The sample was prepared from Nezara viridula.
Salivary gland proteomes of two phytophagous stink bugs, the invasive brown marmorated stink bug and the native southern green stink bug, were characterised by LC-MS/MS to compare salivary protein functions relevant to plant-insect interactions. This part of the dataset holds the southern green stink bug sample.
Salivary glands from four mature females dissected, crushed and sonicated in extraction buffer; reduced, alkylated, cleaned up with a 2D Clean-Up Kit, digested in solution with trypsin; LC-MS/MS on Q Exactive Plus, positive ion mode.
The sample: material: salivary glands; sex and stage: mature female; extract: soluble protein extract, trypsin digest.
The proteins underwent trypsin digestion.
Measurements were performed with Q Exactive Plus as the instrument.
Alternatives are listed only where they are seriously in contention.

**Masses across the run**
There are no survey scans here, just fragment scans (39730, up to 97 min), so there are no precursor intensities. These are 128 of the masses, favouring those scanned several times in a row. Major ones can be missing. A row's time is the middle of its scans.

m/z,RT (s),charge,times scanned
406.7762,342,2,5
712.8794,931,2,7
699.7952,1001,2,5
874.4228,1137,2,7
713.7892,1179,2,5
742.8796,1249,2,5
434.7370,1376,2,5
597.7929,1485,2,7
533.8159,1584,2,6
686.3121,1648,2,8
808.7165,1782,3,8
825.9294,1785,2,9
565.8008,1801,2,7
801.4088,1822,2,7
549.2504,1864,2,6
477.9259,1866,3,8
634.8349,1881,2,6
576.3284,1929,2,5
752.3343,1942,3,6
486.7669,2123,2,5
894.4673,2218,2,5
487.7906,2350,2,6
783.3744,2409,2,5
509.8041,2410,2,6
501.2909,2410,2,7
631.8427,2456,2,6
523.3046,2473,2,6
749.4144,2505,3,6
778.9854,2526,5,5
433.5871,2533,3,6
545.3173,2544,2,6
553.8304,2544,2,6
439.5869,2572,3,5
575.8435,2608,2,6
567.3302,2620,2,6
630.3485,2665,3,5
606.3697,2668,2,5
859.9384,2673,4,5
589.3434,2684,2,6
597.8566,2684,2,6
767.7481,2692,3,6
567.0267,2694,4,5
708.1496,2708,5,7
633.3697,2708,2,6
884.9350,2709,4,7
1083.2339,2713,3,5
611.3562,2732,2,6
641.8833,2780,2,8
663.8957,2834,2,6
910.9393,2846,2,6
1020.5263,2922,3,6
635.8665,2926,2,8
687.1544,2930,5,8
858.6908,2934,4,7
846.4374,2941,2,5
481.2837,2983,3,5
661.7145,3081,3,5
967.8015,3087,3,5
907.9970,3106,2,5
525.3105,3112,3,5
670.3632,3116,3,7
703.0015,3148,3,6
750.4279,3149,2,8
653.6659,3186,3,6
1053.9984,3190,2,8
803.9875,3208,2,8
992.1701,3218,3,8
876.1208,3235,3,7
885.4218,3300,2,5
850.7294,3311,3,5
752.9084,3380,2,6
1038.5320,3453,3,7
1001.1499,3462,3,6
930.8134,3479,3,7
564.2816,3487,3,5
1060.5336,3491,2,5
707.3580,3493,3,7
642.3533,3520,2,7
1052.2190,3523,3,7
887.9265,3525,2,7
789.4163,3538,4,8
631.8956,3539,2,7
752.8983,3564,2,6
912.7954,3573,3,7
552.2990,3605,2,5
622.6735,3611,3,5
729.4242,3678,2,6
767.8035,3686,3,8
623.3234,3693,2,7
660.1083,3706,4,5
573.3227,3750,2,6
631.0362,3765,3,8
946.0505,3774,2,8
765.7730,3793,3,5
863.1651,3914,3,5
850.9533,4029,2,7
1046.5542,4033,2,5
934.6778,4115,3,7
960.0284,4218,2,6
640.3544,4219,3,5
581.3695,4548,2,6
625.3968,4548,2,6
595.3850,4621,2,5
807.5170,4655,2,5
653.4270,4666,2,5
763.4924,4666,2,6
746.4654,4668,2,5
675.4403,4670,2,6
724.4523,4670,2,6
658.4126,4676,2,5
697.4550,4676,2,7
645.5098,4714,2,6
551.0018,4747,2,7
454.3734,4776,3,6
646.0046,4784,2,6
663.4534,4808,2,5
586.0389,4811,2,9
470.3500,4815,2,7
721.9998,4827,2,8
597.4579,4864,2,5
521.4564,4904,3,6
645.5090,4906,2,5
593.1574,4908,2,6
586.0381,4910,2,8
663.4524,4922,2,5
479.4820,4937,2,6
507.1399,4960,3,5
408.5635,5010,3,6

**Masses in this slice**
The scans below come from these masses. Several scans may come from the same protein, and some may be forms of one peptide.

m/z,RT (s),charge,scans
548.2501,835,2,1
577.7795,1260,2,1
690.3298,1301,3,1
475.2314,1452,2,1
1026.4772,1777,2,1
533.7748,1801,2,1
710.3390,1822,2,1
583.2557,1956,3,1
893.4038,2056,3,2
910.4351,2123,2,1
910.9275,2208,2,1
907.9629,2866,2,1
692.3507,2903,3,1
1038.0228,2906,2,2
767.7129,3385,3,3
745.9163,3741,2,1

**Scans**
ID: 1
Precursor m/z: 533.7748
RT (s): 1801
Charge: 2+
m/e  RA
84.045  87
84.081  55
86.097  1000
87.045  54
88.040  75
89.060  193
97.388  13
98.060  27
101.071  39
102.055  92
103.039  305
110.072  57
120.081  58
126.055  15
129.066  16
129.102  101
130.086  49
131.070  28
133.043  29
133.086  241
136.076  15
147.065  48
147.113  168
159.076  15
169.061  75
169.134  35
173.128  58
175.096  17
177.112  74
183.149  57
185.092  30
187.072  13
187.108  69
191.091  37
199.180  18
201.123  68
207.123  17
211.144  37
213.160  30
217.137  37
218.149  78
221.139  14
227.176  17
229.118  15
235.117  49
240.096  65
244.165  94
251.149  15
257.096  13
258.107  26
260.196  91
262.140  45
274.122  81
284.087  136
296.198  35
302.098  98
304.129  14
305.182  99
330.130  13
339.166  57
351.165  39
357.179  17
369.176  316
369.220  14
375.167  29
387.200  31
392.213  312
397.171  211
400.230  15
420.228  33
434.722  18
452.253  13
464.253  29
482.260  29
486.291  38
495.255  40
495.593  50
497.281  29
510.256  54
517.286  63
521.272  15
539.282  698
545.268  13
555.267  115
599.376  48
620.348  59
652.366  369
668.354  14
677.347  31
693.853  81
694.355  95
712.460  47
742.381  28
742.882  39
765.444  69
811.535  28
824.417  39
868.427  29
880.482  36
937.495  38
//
Ions assigned: y1 +K 147.11, y2 +A 218.15, y3 +S 305.18, y4 +S 392.21, y5 +F 539.28, y6 +L 652.37, y7 +L 765.44, y8 +D 880.48, y9 +G 937.50, b2 +EG 187.07, b3 +D 302.10, y1-H2O 129.10, y1-NH3 130.09, y2-NH3 201.12, y5-H2O 521.27, b2-H2O 169.06, b3-H2O 284.09, b4-H2O 397.17, b5-H2O 510.26, a1 102.06, a2 159.08, LL-CO internal 199.18, LL internal 227.18, DL internal 229.12, imm(E-H2O) 84.05, imm(K-NH3) 84.08, imm(L/I) 86.10, imm(D) 88.04, imm(F) 120.08
Ranked matches:
  EGDLLFSSAK: high, 99%

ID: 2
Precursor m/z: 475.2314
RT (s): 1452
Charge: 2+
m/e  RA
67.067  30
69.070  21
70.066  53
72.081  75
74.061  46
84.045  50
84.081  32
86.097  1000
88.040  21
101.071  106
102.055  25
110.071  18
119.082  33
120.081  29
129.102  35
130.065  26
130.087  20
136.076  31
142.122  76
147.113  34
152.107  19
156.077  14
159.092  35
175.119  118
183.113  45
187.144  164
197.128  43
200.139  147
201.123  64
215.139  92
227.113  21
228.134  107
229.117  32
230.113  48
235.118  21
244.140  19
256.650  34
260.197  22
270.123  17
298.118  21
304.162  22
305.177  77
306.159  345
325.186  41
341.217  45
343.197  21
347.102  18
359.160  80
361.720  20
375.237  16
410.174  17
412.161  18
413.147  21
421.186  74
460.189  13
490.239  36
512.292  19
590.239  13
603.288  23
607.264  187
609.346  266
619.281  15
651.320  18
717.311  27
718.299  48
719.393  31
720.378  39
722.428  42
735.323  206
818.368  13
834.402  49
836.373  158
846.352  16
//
Ions assigned: y1 +R 175.12, y2 +M 306.16, y3 +D 421.19, y4 +W 607.26, y5 +Q 735.32, y6 +T 836.37, b2 +IT 215.14, b3 +Q 343.20, y4-NH3 590.24, y5-H2O 717.31, y5-NH3 718.30, y5-H2O++ 359.16, y6-H2O 818.37, y6-NH3++ 410.17, b2-H2O 197.13, b3-H2O 325.19, a2 187.14, TQ internal 230.11, imm(T) 74.06, imm(Q-NH3) 84.05, imm(L/I) 86.10, imm(D) 88.04, imm(Q) 101.07, imm(W) 159.09
Ranked matches:
  ITQWDMR: high, 99%

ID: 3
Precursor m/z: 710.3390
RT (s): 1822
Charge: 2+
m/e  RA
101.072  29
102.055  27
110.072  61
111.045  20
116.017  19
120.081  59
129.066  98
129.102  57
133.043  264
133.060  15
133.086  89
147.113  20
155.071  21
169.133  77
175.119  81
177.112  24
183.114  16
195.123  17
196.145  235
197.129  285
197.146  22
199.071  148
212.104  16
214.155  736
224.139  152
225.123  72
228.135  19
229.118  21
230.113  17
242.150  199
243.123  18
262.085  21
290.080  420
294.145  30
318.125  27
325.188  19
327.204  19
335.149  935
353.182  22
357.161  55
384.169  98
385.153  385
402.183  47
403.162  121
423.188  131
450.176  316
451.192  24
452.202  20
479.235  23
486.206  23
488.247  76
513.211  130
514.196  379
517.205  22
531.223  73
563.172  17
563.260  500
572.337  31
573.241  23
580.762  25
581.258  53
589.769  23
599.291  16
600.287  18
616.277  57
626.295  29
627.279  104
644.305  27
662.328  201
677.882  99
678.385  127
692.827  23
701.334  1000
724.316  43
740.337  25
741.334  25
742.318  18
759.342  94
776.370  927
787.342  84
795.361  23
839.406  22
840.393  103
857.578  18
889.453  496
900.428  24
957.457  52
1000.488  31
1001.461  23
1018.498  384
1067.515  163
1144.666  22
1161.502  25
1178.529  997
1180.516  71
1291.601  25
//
Ions assigned: y1 +R 175.12, y2 +C[Carbamidomethyl] 335.15, y3 +D 450.18, y4 +I 563.26, y5 +V 662.33, y6 +N 776.37, y7 +I 889.45, y8 +E 1018.50, y9 +C[Carbamidomethyl] 1178.53, y9++ 589.77, y10 +I 1291.60, b2 +QI 242.15, b3 +C[Carbamidomethyl] 402.18, b4 +E 531.22, b5 +I 644.31, y2-NH3 318.13, y6-NH3 759.34, y8-H2O 1000.49, y9-NH3 1161.50, y9-H2O++ 580.76, y9-NH3++ 581.26, b2-H2O 224.14, b2-NH3 225.12, b3-H2O 384.17, b3-NH3 385.15, b4-H2O 513.21, b4-NH3 514.20, b5-H2O 626.30, b5-NH3 627.28, b6-H2O 740.34, b7-H2O 839.41, b7-NH3 840.39, b9-H2O 1067.52, a1 101.07, a2 214.16, parent-H2O++ 701.33, IN internal 228.14, ID internal 229.12, C[Carbamidomethyl]E-CO internal 262.09, C[Carbamidomethyl]E internal 290.08, INV internal 327.20, IC[Carbamidomethyl]E internal 403.16, C[Carbamidomethyl]EIN internal 517.21, imm(E) 102.06, imm(C(cam)) 133.04
Ranked matches:
  QIC[Carbamidomethyl]EINVIDC[Carbamidomethyl]R: high, 99%

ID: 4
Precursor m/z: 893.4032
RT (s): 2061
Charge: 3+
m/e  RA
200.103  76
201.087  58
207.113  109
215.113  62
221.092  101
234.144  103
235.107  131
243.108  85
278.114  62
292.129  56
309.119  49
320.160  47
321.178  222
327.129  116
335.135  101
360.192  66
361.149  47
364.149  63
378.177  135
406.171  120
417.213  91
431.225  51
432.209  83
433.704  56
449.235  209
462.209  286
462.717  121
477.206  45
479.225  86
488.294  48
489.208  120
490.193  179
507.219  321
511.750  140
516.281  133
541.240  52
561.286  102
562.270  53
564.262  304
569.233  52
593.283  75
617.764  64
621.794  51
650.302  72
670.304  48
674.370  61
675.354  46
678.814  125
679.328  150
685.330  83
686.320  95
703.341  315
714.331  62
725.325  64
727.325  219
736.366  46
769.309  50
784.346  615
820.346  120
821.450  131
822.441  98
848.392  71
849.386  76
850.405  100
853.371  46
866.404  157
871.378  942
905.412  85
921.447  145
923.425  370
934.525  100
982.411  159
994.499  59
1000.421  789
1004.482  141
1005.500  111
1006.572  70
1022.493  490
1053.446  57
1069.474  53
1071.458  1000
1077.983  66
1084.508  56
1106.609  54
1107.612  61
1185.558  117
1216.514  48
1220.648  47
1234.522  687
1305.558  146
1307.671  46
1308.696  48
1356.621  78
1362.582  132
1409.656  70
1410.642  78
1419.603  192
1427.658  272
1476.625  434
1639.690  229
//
Ions assigned: no ion series assigned
Ranked matches: unknown

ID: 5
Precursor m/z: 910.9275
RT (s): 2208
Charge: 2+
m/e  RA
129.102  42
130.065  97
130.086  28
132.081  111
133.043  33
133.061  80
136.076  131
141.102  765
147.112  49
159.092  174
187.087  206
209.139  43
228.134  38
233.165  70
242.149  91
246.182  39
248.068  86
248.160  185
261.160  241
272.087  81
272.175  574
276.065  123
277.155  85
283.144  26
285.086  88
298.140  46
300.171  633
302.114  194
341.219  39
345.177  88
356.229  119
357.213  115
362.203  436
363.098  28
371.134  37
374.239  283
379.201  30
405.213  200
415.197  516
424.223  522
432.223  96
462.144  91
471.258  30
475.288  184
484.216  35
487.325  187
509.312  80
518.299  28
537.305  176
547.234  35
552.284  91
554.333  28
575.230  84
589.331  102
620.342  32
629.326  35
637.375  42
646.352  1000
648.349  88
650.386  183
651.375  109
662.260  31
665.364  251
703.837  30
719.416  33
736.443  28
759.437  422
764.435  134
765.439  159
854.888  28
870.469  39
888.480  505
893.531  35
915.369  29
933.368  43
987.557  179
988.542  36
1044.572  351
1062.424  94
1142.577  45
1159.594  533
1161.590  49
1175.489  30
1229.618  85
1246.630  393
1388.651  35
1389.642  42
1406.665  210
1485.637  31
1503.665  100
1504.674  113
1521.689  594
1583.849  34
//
Ions assigned: y1 +K 147.11, y2 +T 248.16, y3 +N 362.20, y4 +I 475.29, y5 +N 589.33, y6 +G 646.35, y7 +I 759.44, y8 +E 888.48, y9 +V 987.56, y10 +G 1044.57, y11 +N[Deamidated] 1159.59, y12 +S 1246.63, y13 +C[Carbamidomethyl] 1406.67, y13++ 703.84, y14 +D 1521.69, b2 +LW 300.17, b3 +D 415.20, b4 +C[Carbamidomethyl] 575.23, b5 +S 662.26, b8 +N[Deamidated]GV 933.37, b9 +E 1062.42, y1-H2O 129.10, y1-NH3 130.09, y3-NH3 345.18, y6-NH3 629.33, y8-H2O 870.47, y11-NH3 1142.58, y13-H2O 1388.65, y13-NH3 1389.64, y14-H2O 1503.67, y14-NH3 1504.67, b8-H2O 915.37, a2 272.18, a4 547.23, NI internal 228.13, C[Carbamidomethyl]S internal 248.07, DC[Carbamidomethyl] internal 276.07, WD internal 302.11, DC[Carbamidomethyl]S internal 363.10, WDC[Carbamidomethyl] internal 462.14, imm(C(cam)) 133.04, imm(W) 159.09
Ranked matches:
  LWDC[Carbamidomethyl]SN[Deamidated]GVEIGNINTK: high, 99%

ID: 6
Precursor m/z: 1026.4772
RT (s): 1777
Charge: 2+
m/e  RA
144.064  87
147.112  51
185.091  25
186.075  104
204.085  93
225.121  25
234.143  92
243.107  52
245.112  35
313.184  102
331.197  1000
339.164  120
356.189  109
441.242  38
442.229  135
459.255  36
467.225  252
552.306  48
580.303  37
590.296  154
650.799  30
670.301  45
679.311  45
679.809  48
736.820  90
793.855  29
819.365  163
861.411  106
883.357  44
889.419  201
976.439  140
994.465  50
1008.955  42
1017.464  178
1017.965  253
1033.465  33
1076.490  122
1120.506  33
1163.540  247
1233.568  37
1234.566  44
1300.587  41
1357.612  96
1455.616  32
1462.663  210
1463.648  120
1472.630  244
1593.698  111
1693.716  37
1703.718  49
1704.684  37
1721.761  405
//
Ions assigned: y1 +K 147.11, y2 +S 234.14, y3 +P 331.20, y4 +Q 459.26, y5 +M 590.30, y7 +ND 819.37, y10 +GSI 1076.49, y11 +S 1163.54, y12 +H 1300.59, y12++ 650.80, y13 +G 1357.61, y13++ 679.31, y14 +D 1472.63, y14++ 736.82, b2 +[Gln->pyro-Glu]-QL 225.12, b3 +N 339.16, b4 +Q 467.23, b5 +I 580.30, b8 +DGH 889.42, b9 +S 976.44, b10 +G 1033.47, b11 +S 1120.51, b12 +I 1233.57, b14 +ND 1462.66, b15 +M 1593.70, b16 +Q 1721.76, y3-H2O 313.18, y4-H2O 441.24, y4-NH3 442.23, y13-H2O++ 670.30, y14-NH3 1455.62, b16-H2O 1703.72, parent-H2O++ 1017.46, parent-NH3++ 1017.97, PS internal 185.09, NQ internal 243.11, LNQ internal 356.19, y13++ isotope 679.81, b12 isotope 1234.57
Ranked matches:
  [Gln->pyro-Glu]-QLNQIDGHSGSINDMQPSK: high, 99%

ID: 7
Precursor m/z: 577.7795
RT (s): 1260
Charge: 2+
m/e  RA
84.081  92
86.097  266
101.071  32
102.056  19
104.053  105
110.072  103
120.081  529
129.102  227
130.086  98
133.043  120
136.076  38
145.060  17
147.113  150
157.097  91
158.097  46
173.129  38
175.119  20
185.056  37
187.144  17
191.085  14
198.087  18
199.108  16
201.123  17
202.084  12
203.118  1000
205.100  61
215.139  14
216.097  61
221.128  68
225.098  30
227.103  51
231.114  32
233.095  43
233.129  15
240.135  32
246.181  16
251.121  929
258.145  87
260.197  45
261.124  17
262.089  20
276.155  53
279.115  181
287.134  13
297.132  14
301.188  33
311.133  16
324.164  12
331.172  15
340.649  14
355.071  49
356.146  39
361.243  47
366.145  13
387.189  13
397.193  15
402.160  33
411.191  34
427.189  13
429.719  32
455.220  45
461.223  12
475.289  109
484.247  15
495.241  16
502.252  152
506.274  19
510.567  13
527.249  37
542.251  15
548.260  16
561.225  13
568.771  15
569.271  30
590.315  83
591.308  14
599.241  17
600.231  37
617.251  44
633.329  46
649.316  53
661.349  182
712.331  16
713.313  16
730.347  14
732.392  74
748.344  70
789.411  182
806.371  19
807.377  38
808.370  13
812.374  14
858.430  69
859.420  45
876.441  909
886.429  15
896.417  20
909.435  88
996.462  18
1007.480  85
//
Ions assigned: y1 +K 147.11, y2 +L 260.20, y3 +T 361.24, y4 +N 475.29, y5 +D 590.32, y6 +A 661.35, y7 +A 732.39, y8 +G 789.41, y9 +S 876.44, y10 +M 1007.48, b2 +FM 279.12, b3 +S 366.15, y1-H2O 129.10, y1-NH3 130.09, y9-H2O 858.43, y9-NH3 859.42, y9-H2O++ 429.72, y10-H2O++ 495.24, a2 251.12, parent-H2O++ 568.77, parent-NH3++ 569.27, SG internal 145.06, TL-CO internal 187.14, NT-H2O internal 198.09, TL internal 215.14, NT internal 216.10, SGAA internal 287.13, ADNT internal 402.16, imm(K-NH3) 84.08, imm(L/I) 86.10, imm(M) 104.05, imm(F) 120.08
Ranked matches:
  FMSGAADNTLK: high, 99%

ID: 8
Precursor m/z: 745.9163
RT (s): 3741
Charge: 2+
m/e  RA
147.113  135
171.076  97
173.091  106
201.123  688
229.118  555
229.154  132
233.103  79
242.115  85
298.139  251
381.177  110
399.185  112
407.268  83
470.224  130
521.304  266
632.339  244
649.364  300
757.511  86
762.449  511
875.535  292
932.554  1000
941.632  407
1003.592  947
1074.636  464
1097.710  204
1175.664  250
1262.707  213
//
Ions assigned: y1 +K 147.11, y8 762.45, y9 +I 875.54, y10 +G 932.55, y11 +A 1003.59, y2-NH3 201.12
Ranked matches:
  MVGLSAGISVSGTIAK: fairly high, 90%

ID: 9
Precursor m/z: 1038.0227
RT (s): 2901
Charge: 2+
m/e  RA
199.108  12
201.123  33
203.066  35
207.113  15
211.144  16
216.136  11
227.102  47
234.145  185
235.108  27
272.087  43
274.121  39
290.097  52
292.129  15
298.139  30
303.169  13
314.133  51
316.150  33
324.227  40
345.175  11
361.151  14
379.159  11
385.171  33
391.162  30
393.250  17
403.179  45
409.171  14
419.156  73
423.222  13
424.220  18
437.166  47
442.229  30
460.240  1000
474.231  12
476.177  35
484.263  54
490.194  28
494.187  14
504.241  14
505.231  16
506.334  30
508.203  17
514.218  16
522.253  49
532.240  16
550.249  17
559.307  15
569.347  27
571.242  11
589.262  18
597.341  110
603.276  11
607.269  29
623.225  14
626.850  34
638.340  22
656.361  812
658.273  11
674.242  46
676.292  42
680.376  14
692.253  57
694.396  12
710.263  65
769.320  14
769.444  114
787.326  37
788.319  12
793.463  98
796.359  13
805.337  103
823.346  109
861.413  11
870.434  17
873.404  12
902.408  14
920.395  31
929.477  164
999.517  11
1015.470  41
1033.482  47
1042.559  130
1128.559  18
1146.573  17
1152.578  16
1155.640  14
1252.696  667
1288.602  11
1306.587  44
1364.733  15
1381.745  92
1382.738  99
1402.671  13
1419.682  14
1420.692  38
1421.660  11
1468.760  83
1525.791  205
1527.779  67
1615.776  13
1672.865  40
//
Ions assigned: y2 +SK 234.15, y4 +PE 460.24, y5 +V 559.31, y6 +P 656.36, y7 +I 769.44, y8 +C[Carbamidomethyl] 929.48, y9 +L 1042.56, y10 +I 1155.64, y11 +P 1252.70, y11++ 626.85, y12 +E 1381.75, y13 +S 1468.76, y14 +G 1525.79, y15 +F 1672.87, b2 +IS 201.12, b3 +D 316.15, b4 +S 403.18, b5 +F 550.25, b6 +G 607.27, b8 +SE 823.35, b9 +P 920.40, b10 +I 1033.48, b11 +L 1146.57, b12 +C[Carbamidomethyl] 1306.59, b13 +I 1419.68, y2-H2O 216.14, y3-H2O 345.18, y4-H2O 442.23, b3-H2O 298.14, b4-H2O 385.17, b5-H2O 532.24, b6-H2O 589.26, b7-H2O 676.29, b8-H2O 805.34, b10-H2O 1015.47, b11-H2O 1128.56, a5 522.25, EP-CO internal 199.11, SD internal 203.07, SF-CO internal 207.11, PI internal 211.14, EP internal 227.10, SF internal 235.11, SDS-H2O internal 272.09, LC[Carbamidomethyl] internal 274.12, SDS internal 290.10, SFG internal 292.13, SEP internal 314.13, PIL internal 324.23, SFGS internal 379.16, PVPE internal 423.22, SDSF internal 437.17, PILC[Carbamidomethyl]I internal 597.34, PILC[Carbamidomethyl]IP internal 694.40, y12 isotope 1382.74
Ranked matches:
  ISDSFGSEPILC[Carbamidomethyl]IPVPESK: high, 99%

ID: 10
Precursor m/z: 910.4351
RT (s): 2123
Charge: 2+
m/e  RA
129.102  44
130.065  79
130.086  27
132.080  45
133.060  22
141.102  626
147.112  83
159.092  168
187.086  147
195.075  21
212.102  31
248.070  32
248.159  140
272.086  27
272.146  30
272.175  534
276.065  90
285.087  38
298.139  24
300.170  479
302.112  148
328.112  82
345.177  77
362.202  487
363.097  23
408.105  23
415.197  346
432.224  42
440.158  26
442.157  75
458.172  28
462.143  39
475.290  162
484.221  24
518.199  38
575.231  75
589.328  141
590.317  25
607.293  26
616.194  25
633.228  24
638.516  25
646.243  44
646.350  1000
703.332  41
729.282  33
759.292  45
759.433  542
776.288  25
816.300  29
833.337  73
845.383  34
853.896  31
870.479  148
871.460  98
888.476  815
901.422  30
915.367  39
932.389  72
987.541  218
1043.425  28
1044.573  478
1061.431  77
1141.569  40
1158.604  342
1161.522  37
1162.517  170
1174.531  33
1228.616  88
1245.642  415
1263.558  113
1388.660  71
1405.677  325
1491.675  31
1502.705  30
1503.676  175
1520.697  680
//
Against scan 5, this peptide measures about 0.98 Da lighter. The peaks in common include that scan's y3, y4, y5, y6, y7, y8, y9 and y10. Moved by the same mass: scan 5's b8 to 932.39, b9 to 1061.43, y11 to 1158.60, y12 to 1245.64, y13 to 1405.68.
Ions assigned: y1 +K 147.11, y2 +T 248.16, y3 +N 362.20, y4 +I 475.29, y5 +N 589.33, y6 +G 646.35, y7 +I 759.43, y8 +E 888.48, y9 +V 987.54, y10 +G 1044.57, y11 +N 1158.60, y12 +S 1245.64, y13 +C[Carbamidomethyl] 1405.68, y13++ 703.33, y14 +D 1520.70, y15++ +W 853.90, b2 +LW 300.17, b3 +D 415.20, b4 +C[Carbamidomethyl] 575.23, b8 932.39, b9 +E 1061.43, b10 +I 1174.53, y1-H2O 129.10, y1-NH3 130.09, y3-NH3 345.18, y8-NH3 871.46, y11-NH3 1141.57, y12-NH3 1228.62, y13-NH3 1388.66, y14-H2O 1502.71, y14-NH3 1503.68, y15-NH3++ 845.38, b7-NH3 816.30, b8-NH3 915.37, b9-H2O 1043.43, a2 272.18, parent-H2O++ 901.42, C[Carbamidomethyl]S internal 248.07, DC[Carbamidomethyl] internal 276.07, WD internal 302.11, DC[Carbamidomethyl]S internal 363.10, WDC[Carbamidomethyl] internal 462.14, imm(W) 159.09
Ranked matches:
  LWDC[Carbamidomethyl]SNGVEIGNINTK: high, 99%

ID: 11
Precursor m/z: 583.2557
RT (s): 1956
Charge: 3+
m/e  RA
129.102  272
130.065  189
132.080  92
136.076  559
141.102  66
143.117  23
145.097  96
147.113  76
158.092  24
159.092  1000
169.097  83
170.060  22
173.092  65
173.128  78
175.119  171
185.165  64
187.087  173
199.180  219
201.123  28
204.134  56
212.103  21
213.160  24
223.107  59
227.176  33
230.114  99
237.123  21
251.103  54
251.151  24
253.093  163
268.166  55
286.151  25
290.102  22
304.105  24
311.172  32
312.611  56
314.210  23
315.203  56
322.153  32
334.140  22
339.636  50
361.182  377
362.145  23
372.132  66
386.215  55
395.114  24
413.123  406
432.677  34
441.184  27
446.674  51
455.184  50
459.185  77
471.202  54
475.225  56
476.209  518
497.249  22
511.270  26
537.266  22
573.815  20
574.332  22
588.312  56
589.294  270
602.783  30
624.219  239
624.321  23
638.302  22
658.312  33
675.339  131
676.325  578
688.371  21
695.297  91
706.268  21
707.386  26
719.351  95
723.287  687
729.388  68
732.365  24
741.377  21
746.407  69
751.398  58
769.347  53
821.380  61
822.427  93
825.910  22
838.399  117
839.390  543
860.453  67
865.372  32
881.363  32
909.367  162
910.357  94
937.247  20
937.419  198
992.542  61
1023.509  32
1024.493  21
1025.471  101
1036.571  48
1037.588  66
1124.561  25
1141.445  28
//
Ions assigned: y1 +R 175.12, y3 +GE 361.18, y4 +N[Deamidated] 476.21, y5 +L 589.29, y6 +S 676.33, y7 +Y 839.39, y8 +W 1025.47, b2 +DH 253.09, b3 +C[Carbamidomethyl] 413.12, b5 +PN 624.22, b5++ 312.61, b6 +V 723.29, b6++ 362.15, b7 +W 909.37, b7++ 455.18, y1-NH3 158.09, y2-H2O 286.15, y4-NH3 459.19, y6-H2O 658.31, y7-H2O 821.38, b3-H2O 395.11, b7-NH3++ 446.67, b9-H2O 1141.45, a6 695.30, SL-CO internal 173.13, SL internal 201.12, PN internal 212.10, YS-CO internal 223.11, YS internal 251.10, PNV internal 311.17, C[Carbamidomethyl]PN internal 372.13, C[Carbamidomethyl]PNV internal 471.20, PNVW internal 497.25, imm(Y) 136.08, imm(W) 159.09
Ranked matches:
  DHC[Carbamidomethyl]PNVWYSLN[Deamidated]GER: high, 99%

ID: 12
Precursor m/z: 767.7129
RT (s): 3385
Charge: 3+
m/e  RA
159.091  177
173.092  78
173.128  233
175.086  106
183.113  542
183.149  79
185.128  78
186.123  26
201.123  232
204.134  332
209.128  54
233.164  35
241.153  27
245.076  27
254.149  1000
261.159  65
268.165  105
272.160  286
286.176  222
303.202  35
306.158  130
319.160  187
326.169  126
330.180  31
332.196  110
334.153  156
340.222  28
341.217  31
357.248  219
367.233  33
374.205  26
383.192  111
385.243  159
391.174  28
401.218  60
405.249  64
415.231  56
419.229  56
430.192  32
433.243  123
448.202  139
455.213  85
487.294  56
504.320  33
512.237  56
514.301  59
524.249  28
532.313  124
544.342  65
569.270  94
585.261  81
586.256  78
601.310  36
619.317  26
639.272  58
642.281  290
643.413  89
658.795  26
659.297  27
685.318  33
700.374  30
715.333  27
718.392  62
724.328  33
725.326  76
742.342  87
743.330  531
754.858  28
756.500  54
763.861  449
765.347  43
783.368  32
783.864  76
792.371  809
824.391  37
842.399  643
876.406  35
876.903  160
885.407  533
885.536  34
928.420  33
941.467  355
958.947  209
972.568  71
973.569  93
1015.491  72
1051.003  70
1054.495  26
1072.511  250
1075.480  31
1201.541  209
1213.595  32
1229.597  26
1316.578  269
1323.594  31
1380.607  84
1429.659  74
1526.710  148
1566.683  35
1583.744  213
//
Ions assigned: y2 +GK 204.13, y3 +N[Deamidated] 319.16, y4 +E 448.20, y5 +H 585.26, y6 +G 642.28, y7 +T 743.33, y8 +V 842.40, y9 +V 941.47, y10 +M 1072.51, y11 +E 1201.54, y12 +D 1316.58, y12++ 658.80, y13 +L 1429.66, y13++ 715.33, y14 +P 1526.71, y14++ 763.86, y15 +G 1583.74, y15++ 792.37, y16++ +W 885.41, y17++ +F 958.95, y18++ +L 1015.49, y19++ +A 1051.00, b2 +VT 201.12, b3 +A 272.16, b4 +L 385.24, b5 +F 532.31, b6 +W 718.39, y2-H2O 186.12, y4-H2O 430.19, y7-H2O 725.33, y8-H2O 824.39, y10-H2O 1054.50, y14-H2O++ 754.86, y15-H2O++ 783.37, y15-NH3++ 783.86, y16-H2O++ 876.41, y16-NH3++ 876.90, b2-H2O 183.11, b3-H2O 254.15, b4-H2O 367.23, b5-H2O 514.30, b6-H2O 700.37, a2 173.13, a4 357.25, a5 504.32, TA internal 173.09, AL internal 185.13, LF-CO internal 233.16, DE internal 245.08, LF internal 261.16, GPL internal 268.17, TAL internal 286.18, FW-CO internal 306.16, PLD internal 326.17, ALF internal 332.20, FW internal 334.15, GPLD internal 383.19, FWG internal 391.17, TALF internal 433.24, PLDE internal 455.21, PLDEM internal 586.26, PLDEMV internal 685.32, imm(W) 159.09, y12++ isotope 659.30
Ranked matches:
  VTALFWGPLDEMVVTGHEN[Deamidated]GK: high, 99%

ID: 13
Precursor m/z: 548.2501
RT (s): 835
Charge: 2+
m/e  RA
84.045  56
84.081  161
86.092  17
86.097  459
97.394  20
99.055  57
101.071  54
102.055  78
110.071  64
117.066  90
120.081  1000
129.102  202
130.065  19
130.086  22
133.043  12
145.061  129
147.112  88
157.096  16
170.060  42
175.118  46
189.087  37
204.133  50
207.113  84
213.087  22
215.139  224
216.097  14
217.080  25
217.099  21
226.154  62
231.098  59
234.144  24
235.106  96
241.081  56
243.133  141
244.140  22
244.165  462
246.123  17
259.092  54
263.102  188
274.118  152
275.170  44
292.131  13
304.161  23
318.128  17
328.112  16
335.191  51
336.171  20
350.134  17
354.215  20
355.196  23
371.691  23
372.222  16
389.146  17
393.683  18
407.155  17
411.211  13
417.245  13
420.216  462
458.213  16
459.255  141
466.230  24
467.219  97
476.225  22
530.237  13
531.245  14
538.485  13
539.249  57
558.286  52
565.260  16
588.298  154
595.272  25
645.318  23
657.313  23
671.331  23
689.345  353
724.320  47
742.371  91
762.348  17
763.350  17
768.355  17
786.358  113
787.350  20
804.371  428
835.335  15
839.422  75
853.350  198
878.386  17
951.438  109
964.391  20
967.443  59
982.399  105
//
Ions assigned: y1 +K 147.11, y2 +S 234.14, y3 +T 335.19, y4 +M 466.23, y5 +E 595.27, y6 +E 724.32, y7 +E 853.35, y8 +E 982.40, b2 +IE 243.13, y1-H2O 129.10, y1-NH3 130.09, y8-H2O 964.39, a2 215.14, imm(E-H2O) 84.05, imm(K-NH3) 84.08, imm(L/I) 86.10, imm(E) 102.06
Ranked matches:
  IEEEEMTSK: high, 99%

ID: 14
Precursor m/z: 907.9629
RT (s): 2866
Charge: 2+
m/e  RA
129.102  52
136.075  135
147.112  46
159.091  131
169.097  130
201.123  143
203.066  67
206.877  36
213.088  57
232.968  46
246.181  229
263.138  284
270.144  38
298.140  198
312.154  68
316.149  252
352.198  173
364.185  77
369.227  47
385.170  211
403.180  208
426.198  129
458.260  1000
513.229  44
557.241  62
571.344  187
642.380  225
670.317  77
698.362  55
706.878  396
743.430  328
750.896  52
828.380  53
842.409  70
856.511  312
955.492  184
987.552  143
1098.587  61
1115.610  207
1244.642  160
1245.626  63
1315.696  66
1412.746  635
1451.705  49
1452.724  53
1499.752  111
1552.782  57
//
Ions assigned: y1 +K 147.11, y2 +V 246.18, y4 +PD 458.26, y5 +L 571.34, y6 +A 642.38, y7 +T 743.43, y8 +I 856.51, y9 +M 987.55, y10 +Q 1115.61, y11 +E 1244.64, y12 +A 1315.70, y13 +P 1412.75, y13++ 706.88, b2 +SD 203.07, b3 +L 316.15, b4 +S 403.18, b8 828.38, y1-H2O 129.10, y10-NH3 1098.59, y13-NH3++ 698.36, b3-H2O 298.14, b4-H2O 385.17, PA internal 169.10, LS internal 201.12, PD internal 213.09, PDV internal 312.15, PAEQ internal 426.20, PAEQM internal 557.24, PAEQMI internal 670.32
Ranked matches:
  SDLSPAEQMITALPDVK: high, 99%

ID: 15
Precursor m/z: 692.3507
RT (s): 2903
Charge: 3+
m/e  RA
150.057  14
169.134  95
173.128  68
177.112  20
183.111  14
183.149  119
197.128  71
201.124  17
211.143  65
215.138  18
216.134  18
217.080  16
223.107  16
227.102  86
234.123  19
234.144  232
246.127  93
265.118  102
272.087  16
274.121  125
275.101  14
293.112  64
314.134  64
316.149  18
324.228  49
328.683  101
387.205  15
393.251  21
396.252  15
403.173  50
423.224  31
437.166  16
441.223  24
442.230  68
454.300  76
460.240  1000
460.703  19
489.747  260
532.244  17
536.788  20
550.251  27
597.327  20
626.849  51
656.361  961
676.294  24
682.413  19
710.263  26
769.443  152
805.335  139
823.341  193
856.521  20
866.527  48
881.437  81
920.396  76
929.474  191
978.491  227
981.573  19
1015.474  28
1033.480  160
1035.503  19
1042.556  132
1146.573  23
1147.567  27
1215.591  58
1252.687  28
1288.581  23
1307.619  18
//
The same neutral mass as scan 9, in a different charge state and at about the same time. The peaks in common include scan 9's y2, y4, y6, y7, y8, y9, y11 and y11++.
Ions assigned: y2 +SK 234.14, y4 +PE 460.24, y6 +PV 656.36, y6++ 328.68, y7 +I 769.44, y8 +C[Carbamidomethyl] 929.47, y9 +L 1042.56, y11 +PI 1252.69, y11++ 626.85, b2 +IS 201.12, b3 +D 316.15, b5 +SF 550.25, b8 +GSE 823.34, b9 +P 920.40, b10 +I 1033.48, b11 +L 1146.57, y2-H2O 216.13, y4-H2O 442.23, b2-H2O 183.11, b5-H2O 532.24, b7-H2O 676.29, b8-H2O 805.34, b10-H2O 1015.47, b12-H2O 1288.58, a2 173.13, PV-CO internal 169.13, PI-CO internal 183.15, PV internal 197.13, PI internal 211.14, SE internal 217.08, EP internal 227.10, LC[Carbamidomethyl]-CO internal 246.13, LC[Carbamidomethyl] internal 274.12, SEP internal 314.13, PIL internal 324.23, ILC[Carbamidomethyl] internal 387.21, PVPE internal 423.22, SDSF internal 437.17, b11 isotope 1147.57
Ranked matches:
  ISDSFGSEPILC[Carbamidomethyl]IPVPESK: high, 99%

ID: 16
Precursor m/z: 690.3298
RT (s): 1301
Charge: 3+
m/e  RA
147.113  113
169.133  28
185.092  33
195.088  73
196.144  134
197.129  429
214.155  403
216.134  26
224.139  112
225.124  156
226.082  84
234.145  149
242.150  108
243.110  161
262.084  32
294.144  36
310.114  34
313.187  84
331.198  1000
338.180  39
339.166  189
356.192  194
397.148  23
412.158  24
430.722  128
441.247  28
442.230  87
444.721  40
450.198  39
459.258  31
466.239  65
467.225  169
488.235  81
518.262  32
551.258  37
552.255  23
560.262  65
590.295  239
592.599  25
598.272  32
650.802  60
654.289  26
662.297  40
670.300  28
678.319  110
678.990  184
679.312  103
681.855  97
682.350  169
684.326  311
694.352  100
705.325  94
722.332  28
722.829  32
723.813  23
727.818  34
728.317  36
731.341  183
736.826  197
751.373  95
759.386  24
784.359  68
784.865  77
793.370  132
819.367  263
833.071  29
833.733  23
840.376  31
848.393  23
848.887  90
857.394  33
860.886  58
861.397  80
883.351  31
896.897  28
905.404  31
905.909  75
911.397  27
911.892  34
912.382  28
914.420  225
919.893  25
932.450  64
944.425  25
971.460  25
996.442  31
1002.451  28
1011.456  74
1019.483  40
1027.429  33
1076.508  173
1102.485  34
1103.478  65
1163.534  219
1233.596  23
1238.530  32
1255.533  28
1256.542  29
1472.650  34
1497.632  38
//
Against scan 6, this peptide measures about 17.03 Da heavier. Shared peaks include scan 6's y5, y7, y10, y11, y12++, y13++, y14 and y14++. Shifted by that mass: scan 6's b2 to 242.15, b3 to 356.19.
Ions assigned: y1 +K 147.11, y2 +S 234.15, y3 +P 331.20, y4 +Q 459.26, y5 +M 590.30, y6 +D 705.33, y7 +N 819.37, y8 +I 932.45, y9 +S 1019.48, y10 +G 1076.51, y11 +S 1163.53, y12++ +H 650.80, y13++ +G 679.31, y14 +D 1472.65, y14++ 736.83, y15++ +I 793.37, y16++ +Q 857.39, y17++ +N 914.42, b2 +QL 242.15, b3 +N 356.19, y2-H2O 216.13, y3-H2O 313.19, y4-H2O 441.25, y4-NH3 442.23, y9-NH3 1002.45, y14-H2O++ 727.82, y14-NH3++ 728.32, y15-H2O++ 784.36, y16-H2O++ 848.39, y16-NH3++ 848.89, y17-NH3++ 905.91, b2-H2O 224.14, b2-NH3 225.12, b3-H2O 338.18, b3-NH3 339.17, b4-H2O 466.24, b4-NH3 467.23, b6-H2O 694.35, b7-H2O 751.37, b8-H2O++ 444.72, b9-H2O++ 488.24, b11-H2O++ 560.26, b12-NH3 1233.60, b14-H2O++ 731.34, b16-H2O++ 860.89, a2 214.16, parent-H2O+++ 684.33, PS internal 185.09, GH internal 195.09, NQ internal 243.11, DGH internal 310.11, DGHS internal 397.15, y15-H2O++ isotope 784.87
Ranked matches:
  QLNQIDGHSGSINDMQPSK: high, 99%

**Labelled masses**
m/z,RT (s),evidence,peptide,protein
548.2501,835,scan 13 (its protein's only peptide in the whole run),IEEEEMTSK,RNA-polymerase II-associated protein 3-like C-terminal domain-containing protein (A0A9P0MP04) (rests on one peptide)
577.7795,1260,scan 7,FMSGAADNTLK,Eukaryotic translation initiation factor 3 subunit I (A0A9P0E2W8)
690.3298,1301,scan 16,QLNQIDGHSGSINDMQPSK,Eukaryotic translation initiation factor 3 subunit I (A0A9P0E2W8)
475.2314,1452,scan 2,ITQWDMR,Eukaryotic translation initiation factor 3 subunit I (A0A9P0E2W8)
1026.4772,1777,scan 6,[Gln->pyro-Glu]-QLNQIDGHSGSINDMQPSK,Eukaryotic translation initiation factor 3 subunit I (A0A9P0E2W8)
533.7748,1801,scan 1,EGDLLFSSAK,Eukaryotic translation initiation factor 3 subunit I (A0A9P0E2W8)
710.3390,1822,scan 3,QIC[Carbamidomethyl]EINVIDC[Carbamidomethyl]R,Eukaryotic translation initiation factor 3 subunit I (A0A9P0E2W8)
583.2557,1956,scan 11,DHC[Carbamidomethyl]PNVWYSLN[Deamidated]GER,Eukaryotic translation initiation factor 3 subunit I (A0A9P0E2W8)
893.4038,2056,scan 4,unassigned,-
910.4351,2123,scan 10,LWDC[Carbamidomethyl]SNGVEIGNINTK,Eukaryotic translation initiation factor 3 subunit I (A0A9P0E2W8)
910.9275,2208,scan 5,LWDC[Carbamidomethyl]SN[Deamidated]GVEIGNINTK,Eukaryotic translation initiation factor 3 subunit I (A0A9P0E2W8)
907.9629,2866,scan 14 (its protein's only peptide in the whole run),SDLSPAEQMITALPDVK,protein-serine/threonine phosphatase (A0A9P0HKI2) (rests on one peptide)
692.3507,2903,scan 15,ISDSFGSEPILC[Carbamidomethyl]IPVPESK,Eukaryotic translation initiation factor 3 subunit I (A0A9P0E2W8)
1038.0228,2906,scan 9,ISDSFGSEPILC[Carbamidomethyl]IPVPESK,Eukaryotic translation initiation factor 3 subunit I (A0A9P0E2W8)
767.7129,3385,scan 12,VTALFWGPLDEMVVTGHEN[Deamidated]GK,Eukaryotic translation initiation factor 3 subunit I (A0A9P0E2W8)
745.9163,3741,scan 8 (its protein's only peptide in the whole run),MVGLSAGISVSGTIAK,Odorant receptor (A0A9P0HM51) (rests on one peptide)

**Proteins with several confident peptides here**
- Scans 1, 2, 3, 5, 6, 7, 9, 10, 11, 12, 15 and 16: 9 peptides of Eukaryotic translation initiation factor 3 subunit I (NEZAVI_LOCUS1884, A0A9P0E2W8). These scans cover residues 21-44, 67-93, 118-175 and 179-197 of its 324 residues.